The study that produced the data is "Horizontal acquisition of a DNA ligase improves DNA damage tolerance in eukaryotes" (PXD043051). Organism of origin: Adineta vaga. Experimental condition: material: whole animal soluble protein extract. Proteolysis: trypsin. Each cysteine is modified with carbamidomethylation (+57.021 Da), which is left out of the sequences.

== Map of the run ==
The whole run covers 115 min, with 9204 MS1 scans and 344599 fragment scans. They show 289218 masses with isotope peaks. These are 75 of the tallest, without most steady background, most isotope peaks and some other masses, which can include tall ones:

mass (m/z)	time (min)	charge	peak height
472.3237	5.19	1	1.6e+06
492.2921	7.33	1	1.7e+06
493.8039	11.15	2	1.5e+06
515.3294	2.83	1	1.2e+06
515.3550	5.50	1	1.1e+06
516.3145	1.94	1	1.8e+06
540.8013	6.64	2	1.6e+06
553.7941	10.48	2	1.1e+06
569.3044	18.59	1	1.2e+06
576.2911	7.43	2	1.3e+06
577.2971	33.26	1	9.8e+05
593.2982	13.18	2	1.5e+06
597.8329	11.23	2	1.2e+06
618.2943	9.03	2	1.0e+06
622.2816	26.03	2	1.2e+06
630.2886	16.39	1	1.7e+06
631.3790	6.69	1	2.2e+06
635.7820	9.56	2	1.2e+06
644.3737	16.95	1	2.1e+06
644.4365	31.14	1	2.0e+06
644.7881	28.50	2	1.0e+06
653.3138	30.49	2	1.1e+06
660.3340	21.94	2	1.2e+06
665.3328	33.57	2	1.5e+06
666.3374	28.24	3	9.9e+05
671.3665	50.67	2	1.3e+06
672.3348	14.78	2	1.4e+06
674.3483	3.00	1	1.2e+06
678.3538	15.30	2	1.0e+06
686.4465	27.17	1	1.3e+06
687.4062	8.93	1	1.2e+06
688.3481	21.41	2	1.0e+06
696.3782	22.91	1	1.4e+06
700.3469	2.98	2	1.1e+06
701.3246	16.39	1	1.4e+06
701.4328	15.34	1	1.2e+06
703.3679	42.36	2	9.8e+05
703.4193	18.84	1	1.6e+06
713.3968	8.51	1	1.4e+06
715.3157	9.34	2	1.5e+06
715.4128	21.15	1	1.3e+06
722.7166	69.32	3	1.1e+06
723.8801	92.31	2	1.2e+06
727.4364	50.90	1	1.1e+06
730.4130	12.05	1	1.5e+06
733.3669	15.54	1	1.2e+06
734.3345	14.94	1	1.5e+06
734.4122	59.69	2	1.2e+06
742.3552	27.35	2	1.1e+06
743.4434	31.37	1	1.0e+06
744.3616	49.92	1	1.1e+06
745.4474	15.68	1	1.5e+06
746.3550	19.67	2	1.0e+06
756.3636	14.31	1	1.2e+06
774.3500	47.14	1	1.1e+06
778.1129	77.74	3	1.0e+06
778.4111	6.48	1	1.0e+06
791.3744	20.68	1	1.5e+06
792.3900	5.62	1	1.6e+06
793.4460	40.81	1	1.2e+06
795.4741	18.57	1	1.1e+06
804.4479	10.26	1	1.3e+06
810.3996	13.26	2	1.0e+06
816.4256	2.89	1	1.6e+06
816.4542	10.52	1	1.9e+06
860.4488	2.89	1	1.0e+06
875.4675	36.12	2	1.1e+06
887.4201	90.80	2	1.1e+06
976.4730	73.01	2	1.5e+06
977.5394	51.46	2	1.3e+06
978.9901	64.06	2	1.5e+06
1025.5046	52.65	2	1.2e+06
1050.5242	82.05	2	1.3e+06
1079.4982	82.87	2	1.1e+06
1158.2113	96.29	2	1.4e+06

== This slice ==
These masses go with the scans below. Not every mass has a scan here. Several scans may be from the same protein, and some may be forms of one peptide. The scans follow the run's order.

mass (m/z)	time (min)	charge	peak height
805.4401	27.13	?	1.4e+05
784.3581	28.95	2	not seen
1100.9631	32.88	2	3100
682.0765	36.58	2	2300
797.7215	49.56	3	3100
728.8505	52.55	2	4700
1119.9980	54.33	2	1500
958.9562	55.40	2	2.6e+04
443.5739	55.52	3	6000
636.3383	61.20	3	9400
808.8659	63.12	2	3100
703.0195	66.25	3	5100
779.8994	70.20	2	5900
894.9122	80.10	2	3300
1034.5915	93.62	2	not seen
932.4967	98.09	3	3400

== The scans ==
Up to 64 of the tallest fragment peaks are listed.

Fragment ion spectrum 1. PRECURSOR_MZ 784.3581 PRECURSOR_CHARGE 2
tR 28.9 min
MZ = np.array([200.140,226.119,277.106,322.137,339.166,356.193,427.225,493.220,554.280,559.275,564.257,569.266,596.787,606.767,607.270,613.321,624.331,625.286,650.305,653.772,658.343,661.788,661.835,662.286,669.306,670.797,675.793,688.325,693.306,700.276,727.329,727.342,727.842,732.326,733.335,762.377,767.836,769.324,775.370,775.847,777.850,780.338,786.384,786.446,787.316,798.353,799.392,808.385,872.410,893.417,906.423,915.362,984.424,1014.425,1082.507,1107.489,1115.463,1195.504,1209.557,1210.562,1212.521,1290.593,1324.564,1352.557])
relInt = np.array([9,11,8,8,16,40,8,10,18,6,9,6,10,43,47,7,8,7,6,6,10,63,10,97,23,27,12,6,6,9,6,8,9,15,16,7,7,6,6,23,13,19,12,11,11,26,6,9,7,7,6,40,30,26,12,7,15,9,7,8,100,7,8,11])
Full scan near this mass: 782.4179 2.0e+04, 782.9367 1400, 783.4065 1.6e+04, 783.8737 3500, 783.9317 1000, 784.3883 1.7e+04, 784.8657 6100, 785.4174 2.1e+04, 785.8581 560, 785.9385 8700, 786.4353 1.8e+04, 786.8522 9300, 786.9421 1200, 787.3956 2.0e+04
Labelled peaks: 554.280 (y4); 669.306 (y5 +D); 798.353 (y6 +E); 984.424 (y7 +W); 1115.463 (y8 +M); 1212.521 (y9 +P); 606.767 (y9(2+)); 670.797 (y10(2+) +Q); 727.342 (y11(2+) +I); 356.193 (b3 +NIQ); 1014.425 (b8); 780.338 (y6-H2O); 1195.504 (y9-NH3); 661.788 (y10-H2O(2+)); 662.286 (y10-NH3(2+)); 339.166 (b3-NH3); 200.140 (a2); 775.847 (precursor-NH3(2+)); 226.119 (int QP); 607.270 (y9(2+)+i); 727.842 (y11(2+)+i)
Best match: NIQPMWEDQHNR
Assignment confidence: 99%
Protein: Translation initiation factor eIF-4E (B2ZF84, Adineta vaga)

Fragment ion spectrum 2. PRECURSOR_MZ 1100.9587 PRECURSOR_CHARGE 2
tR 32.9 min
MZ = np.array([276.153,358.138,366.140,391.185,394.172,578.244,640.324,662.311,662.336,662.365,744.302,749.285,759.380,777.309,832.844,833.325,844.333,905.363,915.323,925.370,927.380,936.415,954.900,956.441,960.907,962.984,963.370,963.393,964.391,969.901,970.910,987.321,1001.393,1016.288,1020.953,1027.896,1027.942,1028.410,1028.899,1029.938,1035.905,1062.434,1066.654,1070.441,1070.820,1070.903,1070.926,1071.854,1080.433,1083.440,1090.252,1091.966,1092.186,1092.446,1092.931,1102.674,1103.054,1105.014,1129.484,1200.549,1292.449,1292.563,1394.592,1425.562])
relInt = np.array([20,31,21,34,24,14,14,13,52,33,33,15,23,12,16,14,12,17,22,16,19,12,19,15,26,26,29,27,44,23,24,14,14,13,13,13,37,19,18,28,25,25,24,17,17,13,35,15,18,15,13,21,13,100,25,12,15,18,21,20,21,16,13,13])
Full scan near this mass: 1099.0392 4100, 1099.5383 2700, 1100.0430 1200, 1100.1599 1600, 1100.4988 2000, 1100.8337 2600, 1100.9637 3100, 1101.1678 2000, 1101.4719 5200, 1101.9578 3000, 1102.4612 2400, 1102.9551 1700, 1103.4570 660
Labelled peaks: none made
Best match: none found

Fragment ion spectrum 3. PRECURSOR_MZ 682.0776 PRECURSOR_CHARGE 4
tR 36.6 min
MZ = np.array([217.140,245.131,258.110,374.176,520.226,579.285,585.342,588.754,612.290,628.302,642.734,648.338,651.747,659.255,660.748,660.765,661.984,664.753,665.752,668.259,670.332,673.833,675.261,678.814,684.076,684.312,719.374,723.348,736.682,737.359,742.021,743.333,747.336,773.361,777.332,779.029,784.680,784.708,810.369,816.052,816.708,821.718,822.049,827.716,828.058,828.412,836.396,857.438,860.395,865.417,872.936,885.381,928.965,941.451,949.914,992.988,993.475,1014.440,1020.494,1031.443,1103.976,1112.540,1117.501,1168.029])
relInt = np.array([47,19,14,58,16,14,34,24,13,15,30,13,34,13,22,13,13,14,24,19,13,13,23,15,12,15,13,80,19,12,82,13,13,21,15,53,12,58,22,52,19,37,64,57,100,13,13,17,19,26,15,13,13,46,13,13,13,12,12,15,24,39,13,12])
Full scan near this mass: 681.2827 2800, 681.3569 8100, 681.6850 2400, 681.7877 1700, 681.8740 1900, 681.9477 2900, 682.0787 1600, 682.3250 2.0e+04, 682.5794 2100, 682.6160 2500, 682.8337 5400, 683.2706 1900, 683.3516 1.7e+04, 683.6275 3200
Labelled peaks: none made
Best match: none found

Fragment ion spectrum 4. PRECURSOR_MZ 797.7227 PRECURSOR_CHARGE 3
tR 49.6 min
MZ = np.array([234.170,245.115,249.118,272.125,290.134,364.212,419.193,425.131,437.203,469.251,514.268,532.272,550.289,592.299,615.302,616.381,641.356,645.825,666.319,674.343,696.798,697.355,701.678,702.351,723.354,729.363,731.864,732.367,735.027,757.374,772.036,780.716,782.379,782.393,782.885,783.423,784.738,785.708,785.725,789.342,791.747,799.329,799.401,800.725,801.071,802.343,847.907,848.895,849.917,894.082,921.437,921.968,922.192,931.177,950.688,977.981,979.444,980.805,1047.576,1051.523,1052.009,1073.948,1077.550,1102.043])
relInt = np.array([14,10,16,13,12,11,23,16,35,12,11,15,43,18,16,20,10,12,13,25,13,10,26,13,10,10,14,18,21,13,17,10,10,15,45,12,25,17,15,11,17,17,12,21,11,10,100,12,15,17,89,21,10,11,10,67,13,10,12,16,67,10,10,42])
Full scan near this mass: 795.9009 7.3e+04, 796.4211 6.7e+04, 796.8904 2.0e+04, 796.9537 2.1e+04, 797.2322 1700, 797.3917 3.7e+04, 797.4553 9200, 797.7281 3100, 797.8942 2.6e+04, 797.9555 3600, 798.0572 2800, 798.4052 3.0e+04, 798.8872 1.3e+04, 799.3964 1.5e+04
Labelled peaks: 616.381 (y5); 1047.576 (y9); 645.825 (y11(2+) +QD); 674.343 (y12(2+) +G); 731.864 (y13(2+) +D); 782.379 (y14(2+) +T); 847.907 (y15(2+) +M); 921.437 (y16(2+) +F); 977.981 (y17(2+) +I); 1051.523 (y18(2+) +F); 1102.043 (y19(2+) +T); 735.027 (y19(3+)); 290.134 (b3 +STT); 437.203 (b4 +F); 550.289 (b5 +I); 697.355 (b6 +F); 723.354 (y13-NH3(2+)); 272.125 (b3-H2O); 419.193 (b4-H2O); 532.272 (b5-H2O); 979.444 (b18-H2O(2+)); 732.367 (y13(2+)+i)
Best match: STTFIFMTDGQDTDSKEALKR
Assignment confidence: 99%
Protein: VWFA domain-containing protein (EDS130_LOCUS16317, A0A814IZE8, Adineta ricciae)

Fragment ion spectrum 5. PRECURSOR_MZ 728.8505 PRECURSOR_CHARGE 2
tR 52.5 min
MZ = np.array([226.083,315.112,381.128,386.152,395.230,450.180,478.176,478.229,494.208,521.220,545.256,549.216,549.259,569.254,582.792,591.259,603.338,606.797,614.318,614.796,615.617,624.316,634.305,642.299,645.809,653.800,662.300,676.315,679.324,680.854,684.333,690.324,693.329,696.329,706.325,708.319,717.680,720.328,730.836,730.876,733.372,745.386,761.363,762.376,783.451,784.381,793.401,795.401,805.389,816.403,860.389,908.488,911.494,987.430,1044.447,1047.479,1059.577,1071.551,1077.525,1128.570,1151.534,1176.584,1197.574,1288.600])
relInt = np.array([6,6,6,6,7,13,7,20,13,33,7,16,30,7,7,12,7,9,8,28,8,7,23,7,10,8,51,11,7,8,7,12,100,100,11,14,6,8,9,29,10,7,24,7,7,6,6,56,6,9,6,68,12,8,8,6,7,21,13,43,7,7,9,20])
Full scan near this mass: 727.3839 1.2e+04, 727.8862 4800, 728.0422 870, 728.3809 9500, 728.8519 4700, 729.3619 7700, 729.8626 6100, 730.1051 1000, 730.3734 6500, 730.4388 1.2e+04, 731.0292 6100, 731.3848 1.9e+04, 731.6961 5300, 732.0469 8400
Labelled peaks: 478.229 (y4); 549.259 (y5 +A); 696.329 (y6 +F); 795.401 (y7 +V); 908.488 (y8 +L); 1071.551 (y9 +Y); 1128.570 (y10 +G); 1288.600 (y11 +C); 693.329 (y12(2+) +P); 386.152 (b4); 549.216 (b5 +Y); 662.300 (b6 +L); 761.363 (b7 +V); 684.333 (y12-H2O(2+)); 521.220 (a5); 634.305 (a6); 733.372 (a7); 720.328 (precursor-NH3(2+)); 315.112 (int PCG); 478.176 (int PCGY); 494.208 (int CGYL); 591.259 (int PCGYL)
Best match: APCGYLVFASESR
Assignment confidence: 99%
Protein: Protein polybromo-1 (EDS130_LOCUS11546, A0A814C677, Adineta ricciae)

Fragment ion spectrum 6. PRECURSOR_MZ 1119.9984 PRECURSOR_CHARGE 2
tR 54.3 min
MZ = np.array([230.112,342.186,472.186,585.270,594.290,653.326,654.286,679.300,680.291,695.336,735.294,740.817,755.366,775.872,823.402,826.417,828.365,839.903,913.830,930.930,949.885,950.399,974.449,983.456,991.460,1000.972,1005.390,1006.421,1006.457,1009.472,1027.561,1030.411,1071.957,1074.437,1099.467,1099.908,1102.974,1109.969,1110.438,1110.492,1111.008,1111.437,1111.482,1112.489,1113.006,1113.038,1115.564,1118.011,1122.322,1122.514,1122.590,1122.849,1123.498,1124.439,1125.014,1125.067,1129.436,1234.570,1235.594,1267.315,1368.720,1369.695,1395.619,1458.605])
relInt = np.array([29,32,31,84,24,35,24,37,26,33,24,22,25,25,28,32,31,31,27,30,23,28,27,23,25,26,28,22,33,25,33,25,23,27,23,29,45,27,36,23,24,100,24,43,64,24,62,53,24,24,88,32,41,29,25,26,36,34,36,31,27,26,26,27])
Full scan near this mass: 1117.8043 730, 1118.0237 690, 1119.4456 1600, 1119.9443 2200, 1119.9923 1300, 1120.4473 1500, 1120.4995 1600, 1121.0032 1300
Labelled peaks: 594.290 (y5); 695.336 (y6 +T); 823.402 (y7 +Q); 1009.472 (y8 +W); 1234.570 (y10 +PQ); 230.112 (b2 +QT); 991.460 (y8-H2O); 472.186 (b4-NH3); 585.270 (b5-NH3); 828.365 (b7-NH3); 1111.008 (precursor-H2O(2+)); 1111.482 (precursor-NH3(2+))
Best match: QTCVINECPQWQTSSWSK
Assignment confidence: 75%
Protein: Peptidase M12B domain-containing protein (EDS130_LOCUS22671, A0A814SWX1, Adineta ricciae), if the peptide is right

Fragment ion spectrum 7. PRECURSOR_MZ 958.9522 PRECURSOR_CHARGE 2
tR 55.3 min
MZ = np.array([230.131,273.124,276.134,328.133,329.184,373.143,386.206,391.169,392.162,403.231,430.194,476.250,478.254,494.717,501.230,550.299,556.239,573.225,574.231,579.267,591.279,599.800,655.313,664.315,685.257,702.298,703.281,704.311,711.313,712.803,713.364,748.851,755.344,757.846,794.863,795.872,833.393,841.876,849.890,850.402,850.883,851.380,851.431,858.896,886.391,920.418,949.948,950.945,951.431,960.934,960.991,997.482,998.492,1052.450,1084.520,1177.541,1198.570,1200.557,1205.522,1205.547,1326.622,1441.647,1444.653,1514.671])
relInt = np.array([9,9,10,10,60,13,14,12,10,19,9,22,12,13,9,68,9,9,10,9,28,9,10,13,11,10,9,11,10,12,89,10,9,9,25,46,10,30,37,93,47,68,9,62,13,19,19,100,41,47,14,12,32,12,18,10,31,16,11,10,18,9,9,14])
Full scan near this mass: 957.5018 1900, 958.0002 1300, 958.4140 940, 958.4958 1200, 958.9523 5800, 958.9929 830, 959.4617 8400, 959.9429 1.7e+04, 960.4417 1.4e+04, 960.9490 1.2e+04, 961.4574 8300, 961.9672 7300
Labelled peaks: none made
Best match: unknown

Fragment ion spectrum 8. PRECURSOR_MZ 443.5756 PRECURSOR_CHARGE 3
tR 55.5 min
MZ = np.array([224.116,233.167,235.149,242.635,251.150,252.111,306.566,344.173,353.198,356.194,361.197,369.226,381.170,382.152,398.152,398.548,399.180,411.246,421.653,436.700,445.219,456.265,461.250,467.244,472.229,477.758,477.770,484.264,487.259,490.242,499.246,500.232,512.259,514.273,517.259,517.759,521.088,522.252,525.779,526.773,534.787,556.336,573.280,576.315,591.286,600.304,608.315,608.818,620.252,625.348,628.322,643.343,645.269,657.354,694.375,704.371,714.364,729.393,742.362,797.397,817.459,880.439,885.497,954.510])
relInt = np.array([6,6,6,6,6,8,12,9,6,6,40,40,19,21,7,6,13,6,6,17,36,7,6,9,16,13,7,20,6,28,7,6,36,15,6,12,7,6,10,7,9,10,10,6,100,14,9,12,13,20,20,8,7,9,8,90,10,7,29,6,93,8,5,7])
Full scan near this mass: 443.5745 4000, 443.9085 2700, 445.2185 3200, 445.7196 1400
Labelled peaks: 361.197 (y2 +WR); 490.242 (y3 +E); 591.286 (y4 +T); 704.371 (y5 +I); 817.459 (y6 +L); 954.510 (y7 +H); 477.758 (y7(2+)); 534.787 (y8(2+) +N); 608.315 (y9(2+) +F); 512.259 (b4); 625.348 (b5 +L); 344.173 (y2-NH3); 472.229 (y3-H2O); 573.280 (y4-H2O); 525.779 (y8-H2O(2+)); 233.167 (a2); 484.264 (a4); 251.150 (int HL); 608.818 (y9(2+)+i)
Best match: LFNHLITEWR
Assignment confidence: 99%
Protein: Coenzyme Q-binding protein COQ10 START domain-containing protein (JYZ213_LOCUS12172, A0A819A9D9, Adineta steineri)

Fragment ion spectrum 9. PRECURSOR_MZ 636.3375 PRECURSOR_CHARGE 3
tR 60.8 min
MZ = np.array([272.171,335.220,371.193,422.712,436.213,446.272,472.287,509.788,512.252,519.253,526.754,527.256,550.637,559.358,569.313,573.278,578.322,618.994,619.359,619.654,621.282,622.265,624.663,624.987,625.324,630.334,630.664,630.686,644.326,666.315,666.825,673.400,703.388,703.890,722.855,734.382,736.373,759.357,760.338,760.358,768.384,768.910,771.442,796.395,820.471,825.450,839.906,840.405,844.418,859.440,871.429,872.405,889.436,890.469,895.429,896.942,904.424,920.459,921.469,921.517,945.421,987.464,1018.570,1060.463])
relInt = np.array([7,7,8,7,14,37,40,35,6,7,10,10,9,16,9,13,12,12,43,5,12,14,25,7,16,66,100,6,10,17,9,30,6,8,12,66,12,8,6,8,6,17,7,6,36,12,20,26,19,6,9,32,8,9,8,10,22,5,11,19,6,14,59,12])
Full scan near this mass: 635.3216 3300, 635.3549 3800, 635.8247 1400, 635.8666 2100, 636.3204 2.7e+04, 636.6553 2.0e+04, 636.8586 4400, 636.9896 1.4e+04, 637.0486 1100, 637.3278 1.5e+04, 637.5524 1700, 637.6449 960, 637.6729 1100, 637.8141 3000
Labelled peaks: 446.272 (y4); 559.358 (y5 +L); 673.400 (y6 +N); 820.471 (y7 +F); 921.517 (y8 +T); 1018.570 (y9 +P); 509.788 (y9(2+)); 578.322 (y10(2+) +H); 703.388 (y12(2+) +HL); 768.910 (y13(2+) +M); 825.450 (y14(2+) +L); 550.637 (y14(3+)); 371.193 (b3 +QEL); 889.436 (b7); 569.313 (y10-H2O(2+)); 621.282 (b5-H2O); 622.265 (b5-NH3); 871.429 (b7-H2O); 872.405 (b7-NH3); 436.213 (b7-H2O(2+)); 666.315 (b11-NH3(2+)); 722.855 (b12-NH3(2+)); 630.334 (precursor-H2O(3+)); 630.664 (precursor-NH3(3+)); 519.253 (int MHLH); 703.890 (y12(2+)+i)
Best match: QELMHLHPTFNLLSAR
Assignment confidence: 99%
Protein: Uncharacterized protein (EDS130_LOCUS4609, A0A813SH53, Adineta ricciae)

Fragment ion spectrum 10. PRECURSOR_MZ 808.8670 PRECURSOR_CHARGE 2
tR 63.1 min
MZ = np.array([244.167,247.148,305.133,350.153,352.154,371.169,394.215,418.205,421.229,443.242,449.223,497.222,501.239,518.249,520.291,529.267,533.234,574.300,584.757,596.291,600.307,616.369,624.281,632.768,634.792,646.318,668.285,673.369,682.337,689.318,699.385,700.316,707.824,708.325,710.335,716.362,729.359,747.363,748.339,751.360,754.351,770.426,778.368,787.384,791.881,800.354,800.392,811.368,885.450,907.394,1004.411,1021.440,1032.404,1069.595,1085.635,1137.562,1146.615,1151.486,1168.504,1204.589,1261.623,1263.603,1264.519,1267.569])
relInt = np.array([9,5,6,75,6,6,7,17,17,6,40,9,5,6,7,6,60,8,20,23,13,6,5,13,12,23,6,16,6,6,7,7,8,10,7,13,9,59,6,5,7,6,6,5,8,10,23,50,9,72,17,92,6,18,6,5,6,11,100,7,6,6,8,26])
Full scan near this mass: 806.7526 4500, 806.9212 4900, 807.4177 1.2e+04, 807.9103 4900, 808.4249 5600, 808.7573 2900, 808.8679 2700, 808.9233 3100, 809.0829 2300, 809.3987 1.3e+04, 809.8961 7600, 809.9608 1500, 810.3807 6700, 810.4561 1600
Labelled peaks: 418.205 (y3 +ENR); 533.234 (y4 +D); 646.318 (y5 +I); 747.363 (y6 +T); 907.394 (y7 +C); 1021.440 (y8 +N); 1168.504 (y9 +F); 584.757 (y9(2+)); 1267.569 (y10 +V); 707.824 (y11(2+) +F); 350.153 (b3 +AMF); 449.223 (b4 +V); 596.291 (b5 +F); 710.335 (b6 +N); 729.359 (y6-H2O); 1004.411 (y8-NH3); 1151.486 (y9-NH3); 421.229 (a4); 682.337 (a6); 800.354 (precursor-NH3(2+)); 394.215 (int FVF); 708.325 (y11(2+)+i)
Best match: AMFVFNCTIDENR
Assignment confidence: 99%
Protein: Uncharacterized protein (XAT740_LOCUS4271, A0A813UCR8, Adineta ricciae)

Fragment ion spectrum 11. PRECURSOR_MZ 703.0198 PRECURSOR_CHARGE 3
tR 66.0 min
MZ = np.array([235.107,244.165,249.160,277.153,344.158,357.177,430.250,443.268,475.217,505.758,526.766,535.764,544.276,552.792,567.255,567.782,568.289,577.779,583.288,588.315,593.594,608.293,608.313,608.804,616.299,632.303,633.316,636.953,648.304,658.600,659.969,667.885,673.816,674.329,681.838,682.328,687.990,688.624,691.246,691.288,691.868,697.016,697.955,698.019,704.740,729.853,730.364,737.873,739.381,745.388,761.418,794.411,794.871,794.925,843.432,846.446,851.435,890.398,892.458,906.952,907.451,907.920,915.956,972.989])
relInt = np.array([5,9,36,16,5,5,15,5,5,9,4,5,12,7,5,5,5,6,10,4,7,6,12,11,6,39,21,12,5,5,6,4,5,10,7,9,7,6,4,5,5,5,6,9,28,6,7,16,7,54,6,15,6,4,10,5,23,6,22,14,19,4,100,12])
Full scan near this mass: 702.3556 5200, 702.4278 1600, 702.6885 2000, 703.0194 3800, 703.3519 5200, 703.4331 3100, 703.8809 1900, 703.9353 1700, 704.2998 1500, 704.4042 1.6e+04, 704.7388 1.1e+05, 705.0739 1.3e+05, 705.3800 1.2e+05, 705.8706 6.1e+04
Labelled peaks: 244.165 (y2 +PK); 430.250 (y3 +W); 632.303 (y5 +SD); 745.388 (y6 +I); 892.458 (y7 +F); 567.782 (y9(2+) +NQ); 673.816 (y11(2+) +PD); 737.873 (y12(2+) +K); 794.411 (y13(2+) +L); 851.435 (y14(2+) +N); 915.956 (y15(2+) +E); 277.153 (b2 +YI); 633.316 (b5 +ENL); 761.418 (b6 +K); 544.276 (b9(2+) +PDN); 608.313 (b10(2+) +Q); 681.838 (b11(2+) +F); 906.952 (y15-H2O(2+)); 907.451 (y15-NH3(2+)); 616.299 (b5-NH3); 535.764 (b9-NH3(2+)); 249.160 (a2); 697.016 (precursor-H2O(3+)); 357.177 (int IEN); 568.289 (y9(2+)+i)
Best match: YIENLKPDNQFISDWPK
Assignment confidence: 99%
Protein: Protein polybromo-1 (EDS130_LOCUS11546, A0A814C677, Adineta ricciae)

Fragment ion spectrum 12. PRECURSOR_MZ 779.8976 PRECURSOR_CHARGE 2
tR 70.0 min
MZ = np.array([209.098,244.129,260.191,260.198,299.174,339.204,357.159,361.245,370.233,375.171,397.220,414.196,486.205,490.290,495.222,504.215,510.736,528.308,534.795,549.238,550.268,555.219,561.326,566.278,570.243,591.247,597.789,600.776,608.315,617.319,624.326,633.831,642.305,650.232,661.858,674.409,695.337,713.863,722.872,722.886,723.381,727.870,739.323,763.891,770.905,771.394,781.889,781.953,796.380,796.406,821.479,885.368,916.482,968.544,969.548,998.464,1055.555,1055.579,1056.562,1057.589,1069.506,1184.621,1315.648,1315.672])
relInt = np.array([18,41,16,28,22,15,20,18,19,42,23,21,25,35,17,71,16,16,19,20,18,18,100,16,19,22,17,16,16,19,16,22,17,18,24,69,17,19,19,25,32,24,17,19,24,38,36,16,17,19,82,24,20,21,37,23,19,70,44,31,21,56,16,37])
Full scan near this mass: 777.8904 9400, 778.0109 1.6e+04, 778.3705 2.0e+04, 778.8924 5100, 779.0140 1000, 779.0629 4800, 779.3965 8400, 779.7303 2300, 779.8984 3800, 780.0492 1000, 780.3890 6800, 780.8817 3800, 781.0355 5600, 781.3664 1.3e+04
Labelled peaks: 260.198 (y2 +LK); 361.245 (y3 +T); 490.290 (y4 +E); 561.326 (y5 +A); 674.409 (y6 +L); 821.479 (y7 +F); 968.544 (y8 +F); 1055.579 (y9 +S); 1184.621 (y10 +E); 1315.672 (y11 +M); 244.129 (b2 +DK); 375.171 (b3 +M); 504.215 (b4 +E); 591.247 (b5 +S); 998.464 (b8 +FFL); 1069.506 (b9 +A); 713.863 (y12-NH3(2+)); 357.159 (b3-H2O); 486.205 (b4-H2O); 771.394 (precursor-NH3(2+))
Best match: DKMESFFLAETLK
Assignment confidence: 99%
Protein: alpha-1,2-Mannosidase (XAT740_LOCUS37476, A0A815QH58, Adineta ricciae)

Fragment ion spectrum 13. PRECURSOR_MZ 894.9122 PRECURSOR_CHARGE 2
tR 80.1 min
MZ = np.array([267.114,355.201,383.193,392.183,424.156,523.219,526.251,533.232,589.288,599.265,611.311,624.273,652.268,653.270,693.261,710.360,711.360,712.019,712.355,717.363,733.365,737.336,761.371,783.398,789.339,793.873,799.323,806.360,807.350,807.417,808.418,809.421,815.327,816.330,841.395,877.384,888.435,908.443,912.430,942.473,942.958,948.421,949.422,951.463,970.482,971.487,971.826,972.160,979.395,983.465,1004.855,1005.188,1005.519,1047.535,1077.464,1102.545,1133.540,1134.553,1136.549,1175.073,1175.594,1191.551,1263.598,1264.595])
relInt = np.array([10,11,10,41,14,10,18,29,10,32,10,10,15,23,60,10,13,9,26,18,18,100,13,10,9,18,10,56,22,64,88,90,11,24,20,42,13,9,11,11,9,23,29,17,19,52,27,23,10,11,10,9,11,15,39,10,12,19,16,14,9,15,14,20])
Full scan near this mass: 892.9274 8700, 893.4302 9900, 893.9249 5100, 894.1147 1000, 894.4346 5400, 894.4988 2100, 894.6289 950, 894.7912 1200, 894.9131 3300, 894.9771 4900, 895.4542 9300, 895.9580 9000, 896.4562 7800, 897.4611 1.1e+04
Labelled peaks: 533.232 (y5); 693.261 (y6 +C); 877.384 (y8 +AL); 948.421 (y9 +A); 1077.464 (y10 +E); 737.336 (y14(2+)); 793.873 (y15(2+) +L); 599.265 (b6); 712.355 (b7 +L); 841.395 (b8 +E); 912.430 (b9 +A); 983.465 (b10 +A); 526.251 (int PDALE)
Best match: SDLPDALEAALCGGDER
Assignment confidence: 99%
Protein: E3 ubiquitin-protein ligase (EDS130_LOCUS7072, A0A813W435, Adineta ricciae)

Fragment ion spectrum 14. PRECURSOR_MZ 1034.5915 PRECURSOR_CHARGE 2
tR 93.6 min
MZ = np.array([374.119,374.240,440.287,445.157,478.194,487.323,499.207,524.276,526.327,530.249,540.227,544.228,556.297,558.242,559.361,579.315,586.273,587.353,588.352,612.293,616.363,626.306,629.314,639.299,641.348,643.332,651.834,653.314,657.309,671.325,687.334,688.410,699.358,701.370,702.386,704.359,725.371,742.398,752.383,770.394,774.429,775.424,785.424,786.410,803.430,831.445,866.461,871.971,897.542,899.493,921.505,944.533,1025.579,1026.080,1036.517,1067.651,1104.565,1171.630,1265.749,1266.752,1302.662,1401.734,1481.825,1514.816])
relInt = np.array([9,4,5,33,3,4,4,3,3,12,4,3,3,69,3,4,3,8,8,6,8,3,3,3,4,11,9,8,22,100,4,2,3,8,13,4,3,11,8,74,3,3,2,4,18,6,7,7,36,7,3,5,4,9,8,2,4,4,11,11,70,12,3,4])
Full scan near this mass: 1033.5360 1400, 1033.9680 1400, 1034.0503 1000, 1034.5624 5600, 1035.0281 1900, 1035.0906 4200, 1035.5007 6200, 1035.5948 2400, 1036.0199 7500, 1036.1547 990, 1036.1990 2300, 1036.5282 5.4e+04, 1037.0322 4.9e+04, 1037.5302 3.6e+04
Labelled peaks: 374.240 (y3 +NLK); 487.323 (y4 +I); 616.363 (y5 +E); 897.542 (y8 +PLA); 1067.651 (y10 +GL); 1265.749 (y12 +PT); 1481.825 (y14 +N[Deamidated]T); 871.971 (y16(2+) +NF); 921.505 (y17(2+) +V); 440.287 (b4); 587.353 (b5 +F); 702.386 (b6 +N[Deamidated]); 803.430 (b7 +T); 1171.630 (b11); 785.424 (b7-H2O); 786.410 (b7-NH3); 559.361 (a5); 1025.579 (precursor-H2O(2+)); 1026.080 (precursor-NH3(2+)); 1266.752 (y12+i)
Best match: LLVNFN[Deamidated]TPTGLPLAEINLK
Assignment confidence: 99%
Protein: alpha-1,2-Mannosidase (XAT740_LOCUS37476, A0A815QH58, Adineta ricciae)

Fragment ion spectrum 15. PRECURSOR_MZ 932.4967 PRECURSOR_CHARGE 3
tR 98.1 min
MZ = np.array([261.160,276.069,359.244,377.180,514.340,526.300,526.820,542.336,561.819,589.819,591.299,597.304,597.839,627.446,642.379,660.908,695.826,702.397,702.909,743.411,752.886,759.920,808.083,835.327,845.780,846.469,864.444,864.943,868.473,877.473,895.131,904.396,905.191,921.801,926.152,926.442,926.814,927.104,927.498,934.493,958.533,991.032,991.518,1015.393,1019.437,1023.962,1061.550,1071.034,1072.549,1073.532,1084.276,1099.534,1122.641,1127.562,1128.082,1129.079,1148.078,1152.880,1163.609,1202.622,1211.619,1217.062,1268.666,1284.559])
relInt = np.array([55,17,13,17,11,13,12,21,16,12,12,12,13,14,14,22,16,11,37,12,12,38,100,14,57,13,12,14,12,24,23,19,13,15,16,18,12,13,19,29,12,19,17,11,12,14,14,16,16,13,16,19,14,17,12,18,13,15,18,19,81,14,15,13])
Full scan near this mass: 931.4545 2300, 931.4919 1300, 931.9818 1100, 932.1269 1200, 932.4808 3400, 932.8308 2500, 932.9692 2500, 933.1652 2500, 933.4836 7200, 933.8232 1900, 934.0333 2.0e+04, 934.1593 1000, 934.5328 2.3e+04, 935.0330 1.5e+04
Labelled peaks: 1122.641 (y10); 561.819 (y10(2+)); 702.397 (y13(2+) +PLA); 759.920 (y14(2+) +D); 991.032 (y18(2+)); 1071.034 (y19(2+) +C); 1127.562 (y20(2+) +L); 1211.619 (y22(2+) +PA); 808.083 (y22(3+)); 845.780 (y23(3+) +L); 261.160 (b2 +LF); 542.336 (b5 +LPA); 1202.622 (y22-H2O(2+)); 514.340 (a5); 926.814 (precursor-NH3(3+))
Best match: LFLPALCDIFSDPLAPTHVLEVTAR
Assignment confidence: 90%
Protein: E3 ubiquitin-protein ligase (EDS130_LOCUS7072, A0A813W435, Adineta ricciae)

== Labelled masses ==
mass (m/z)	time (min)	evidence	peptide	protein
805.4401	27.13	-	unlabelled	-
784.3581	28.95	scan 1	NIQPMWEDQHNR	Translation initiation factor eIF-4E (B2ZF84)
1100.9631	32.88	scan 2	unlabelled	-
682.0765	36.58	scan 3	unlabelled	-
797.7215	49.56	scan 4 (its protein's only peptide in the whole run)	STTFIFMTDGQDTDSKEALKR	VWFA domain-containing protein (A0A814IZE8) (rests on one peptide)
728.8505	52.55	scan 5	APCGYLVFASESR	Protein polybromo-1 (A0A814C677)
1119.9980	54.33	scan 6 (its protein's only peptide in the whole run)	QTCVINECPQWQTSSWSK (uncertain)	Peptidase M12B domain-containing protein (A0A814SWX1), if the peptide is right (rests on one peptide)
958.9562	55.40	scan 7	unlabelled	-
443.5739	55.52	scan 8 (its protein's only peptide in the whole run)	LFNHLITEWR	Coenzyme Q-binding protein COQ10 START domain-containing protein (A0A819A9D9) (rests on one peptide)
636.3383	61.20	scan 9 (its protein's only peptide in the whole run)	QELMHLHPTFNLLSAR	Uncharacterized protein (A0A813SH53) (rests on one peptide)
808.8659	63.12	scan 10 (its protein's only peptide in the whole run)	AMFVFNCTIDENR	Uncharacterized protein (A0A813UCR8) (rests on one peptide)
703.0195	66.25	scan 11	YIENLKPDNQFISDWPK	Protein polybromo-1 (A0A814C677)
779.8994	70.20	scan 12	DKMESFFLAETLK	alpha-1,2-Mannosidase (A0A815QH58)
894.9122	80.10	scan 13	SDLPDALEAALCGGDER	E3 ubiquitin-protein ligase (A0A813W435)
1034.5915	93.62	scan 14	LLVNFN[Deamidated]TPTGLPLAEINLK	alpha-1,2-Mannosidase (A0A815QH58)
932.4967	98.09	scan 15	LFLPALCDIFSDPLAPTHVLEVTAR	E3 ubiquitin-protein ligase (A0A813W435)

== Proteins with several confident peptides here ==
- Scans 5 and 11: 2 peptides of Protein polybromo-1 (EDS130_LOCUS11546, A0A814C677, Adineta ricciae). These scans cover residues 1400-1412 and 1548-1564 of its 1625 residues.
- Scans 12 and 14: 2 peptides of alpha-1,2-Mannosidase (XAT740_LOCUS37476, A0A815QH58, Adineta ricciae). These scans cover residues 225-243 and 516-528 of its 559 residues.
- Scans 13 and 15: 2 peptides of E3 ubiquitin-protein ligase (EDS130_LOCUS7072, A0A813W435, Adineta ricciae). These scans cover residues 57-81 and 293-309 of its 2352 residues.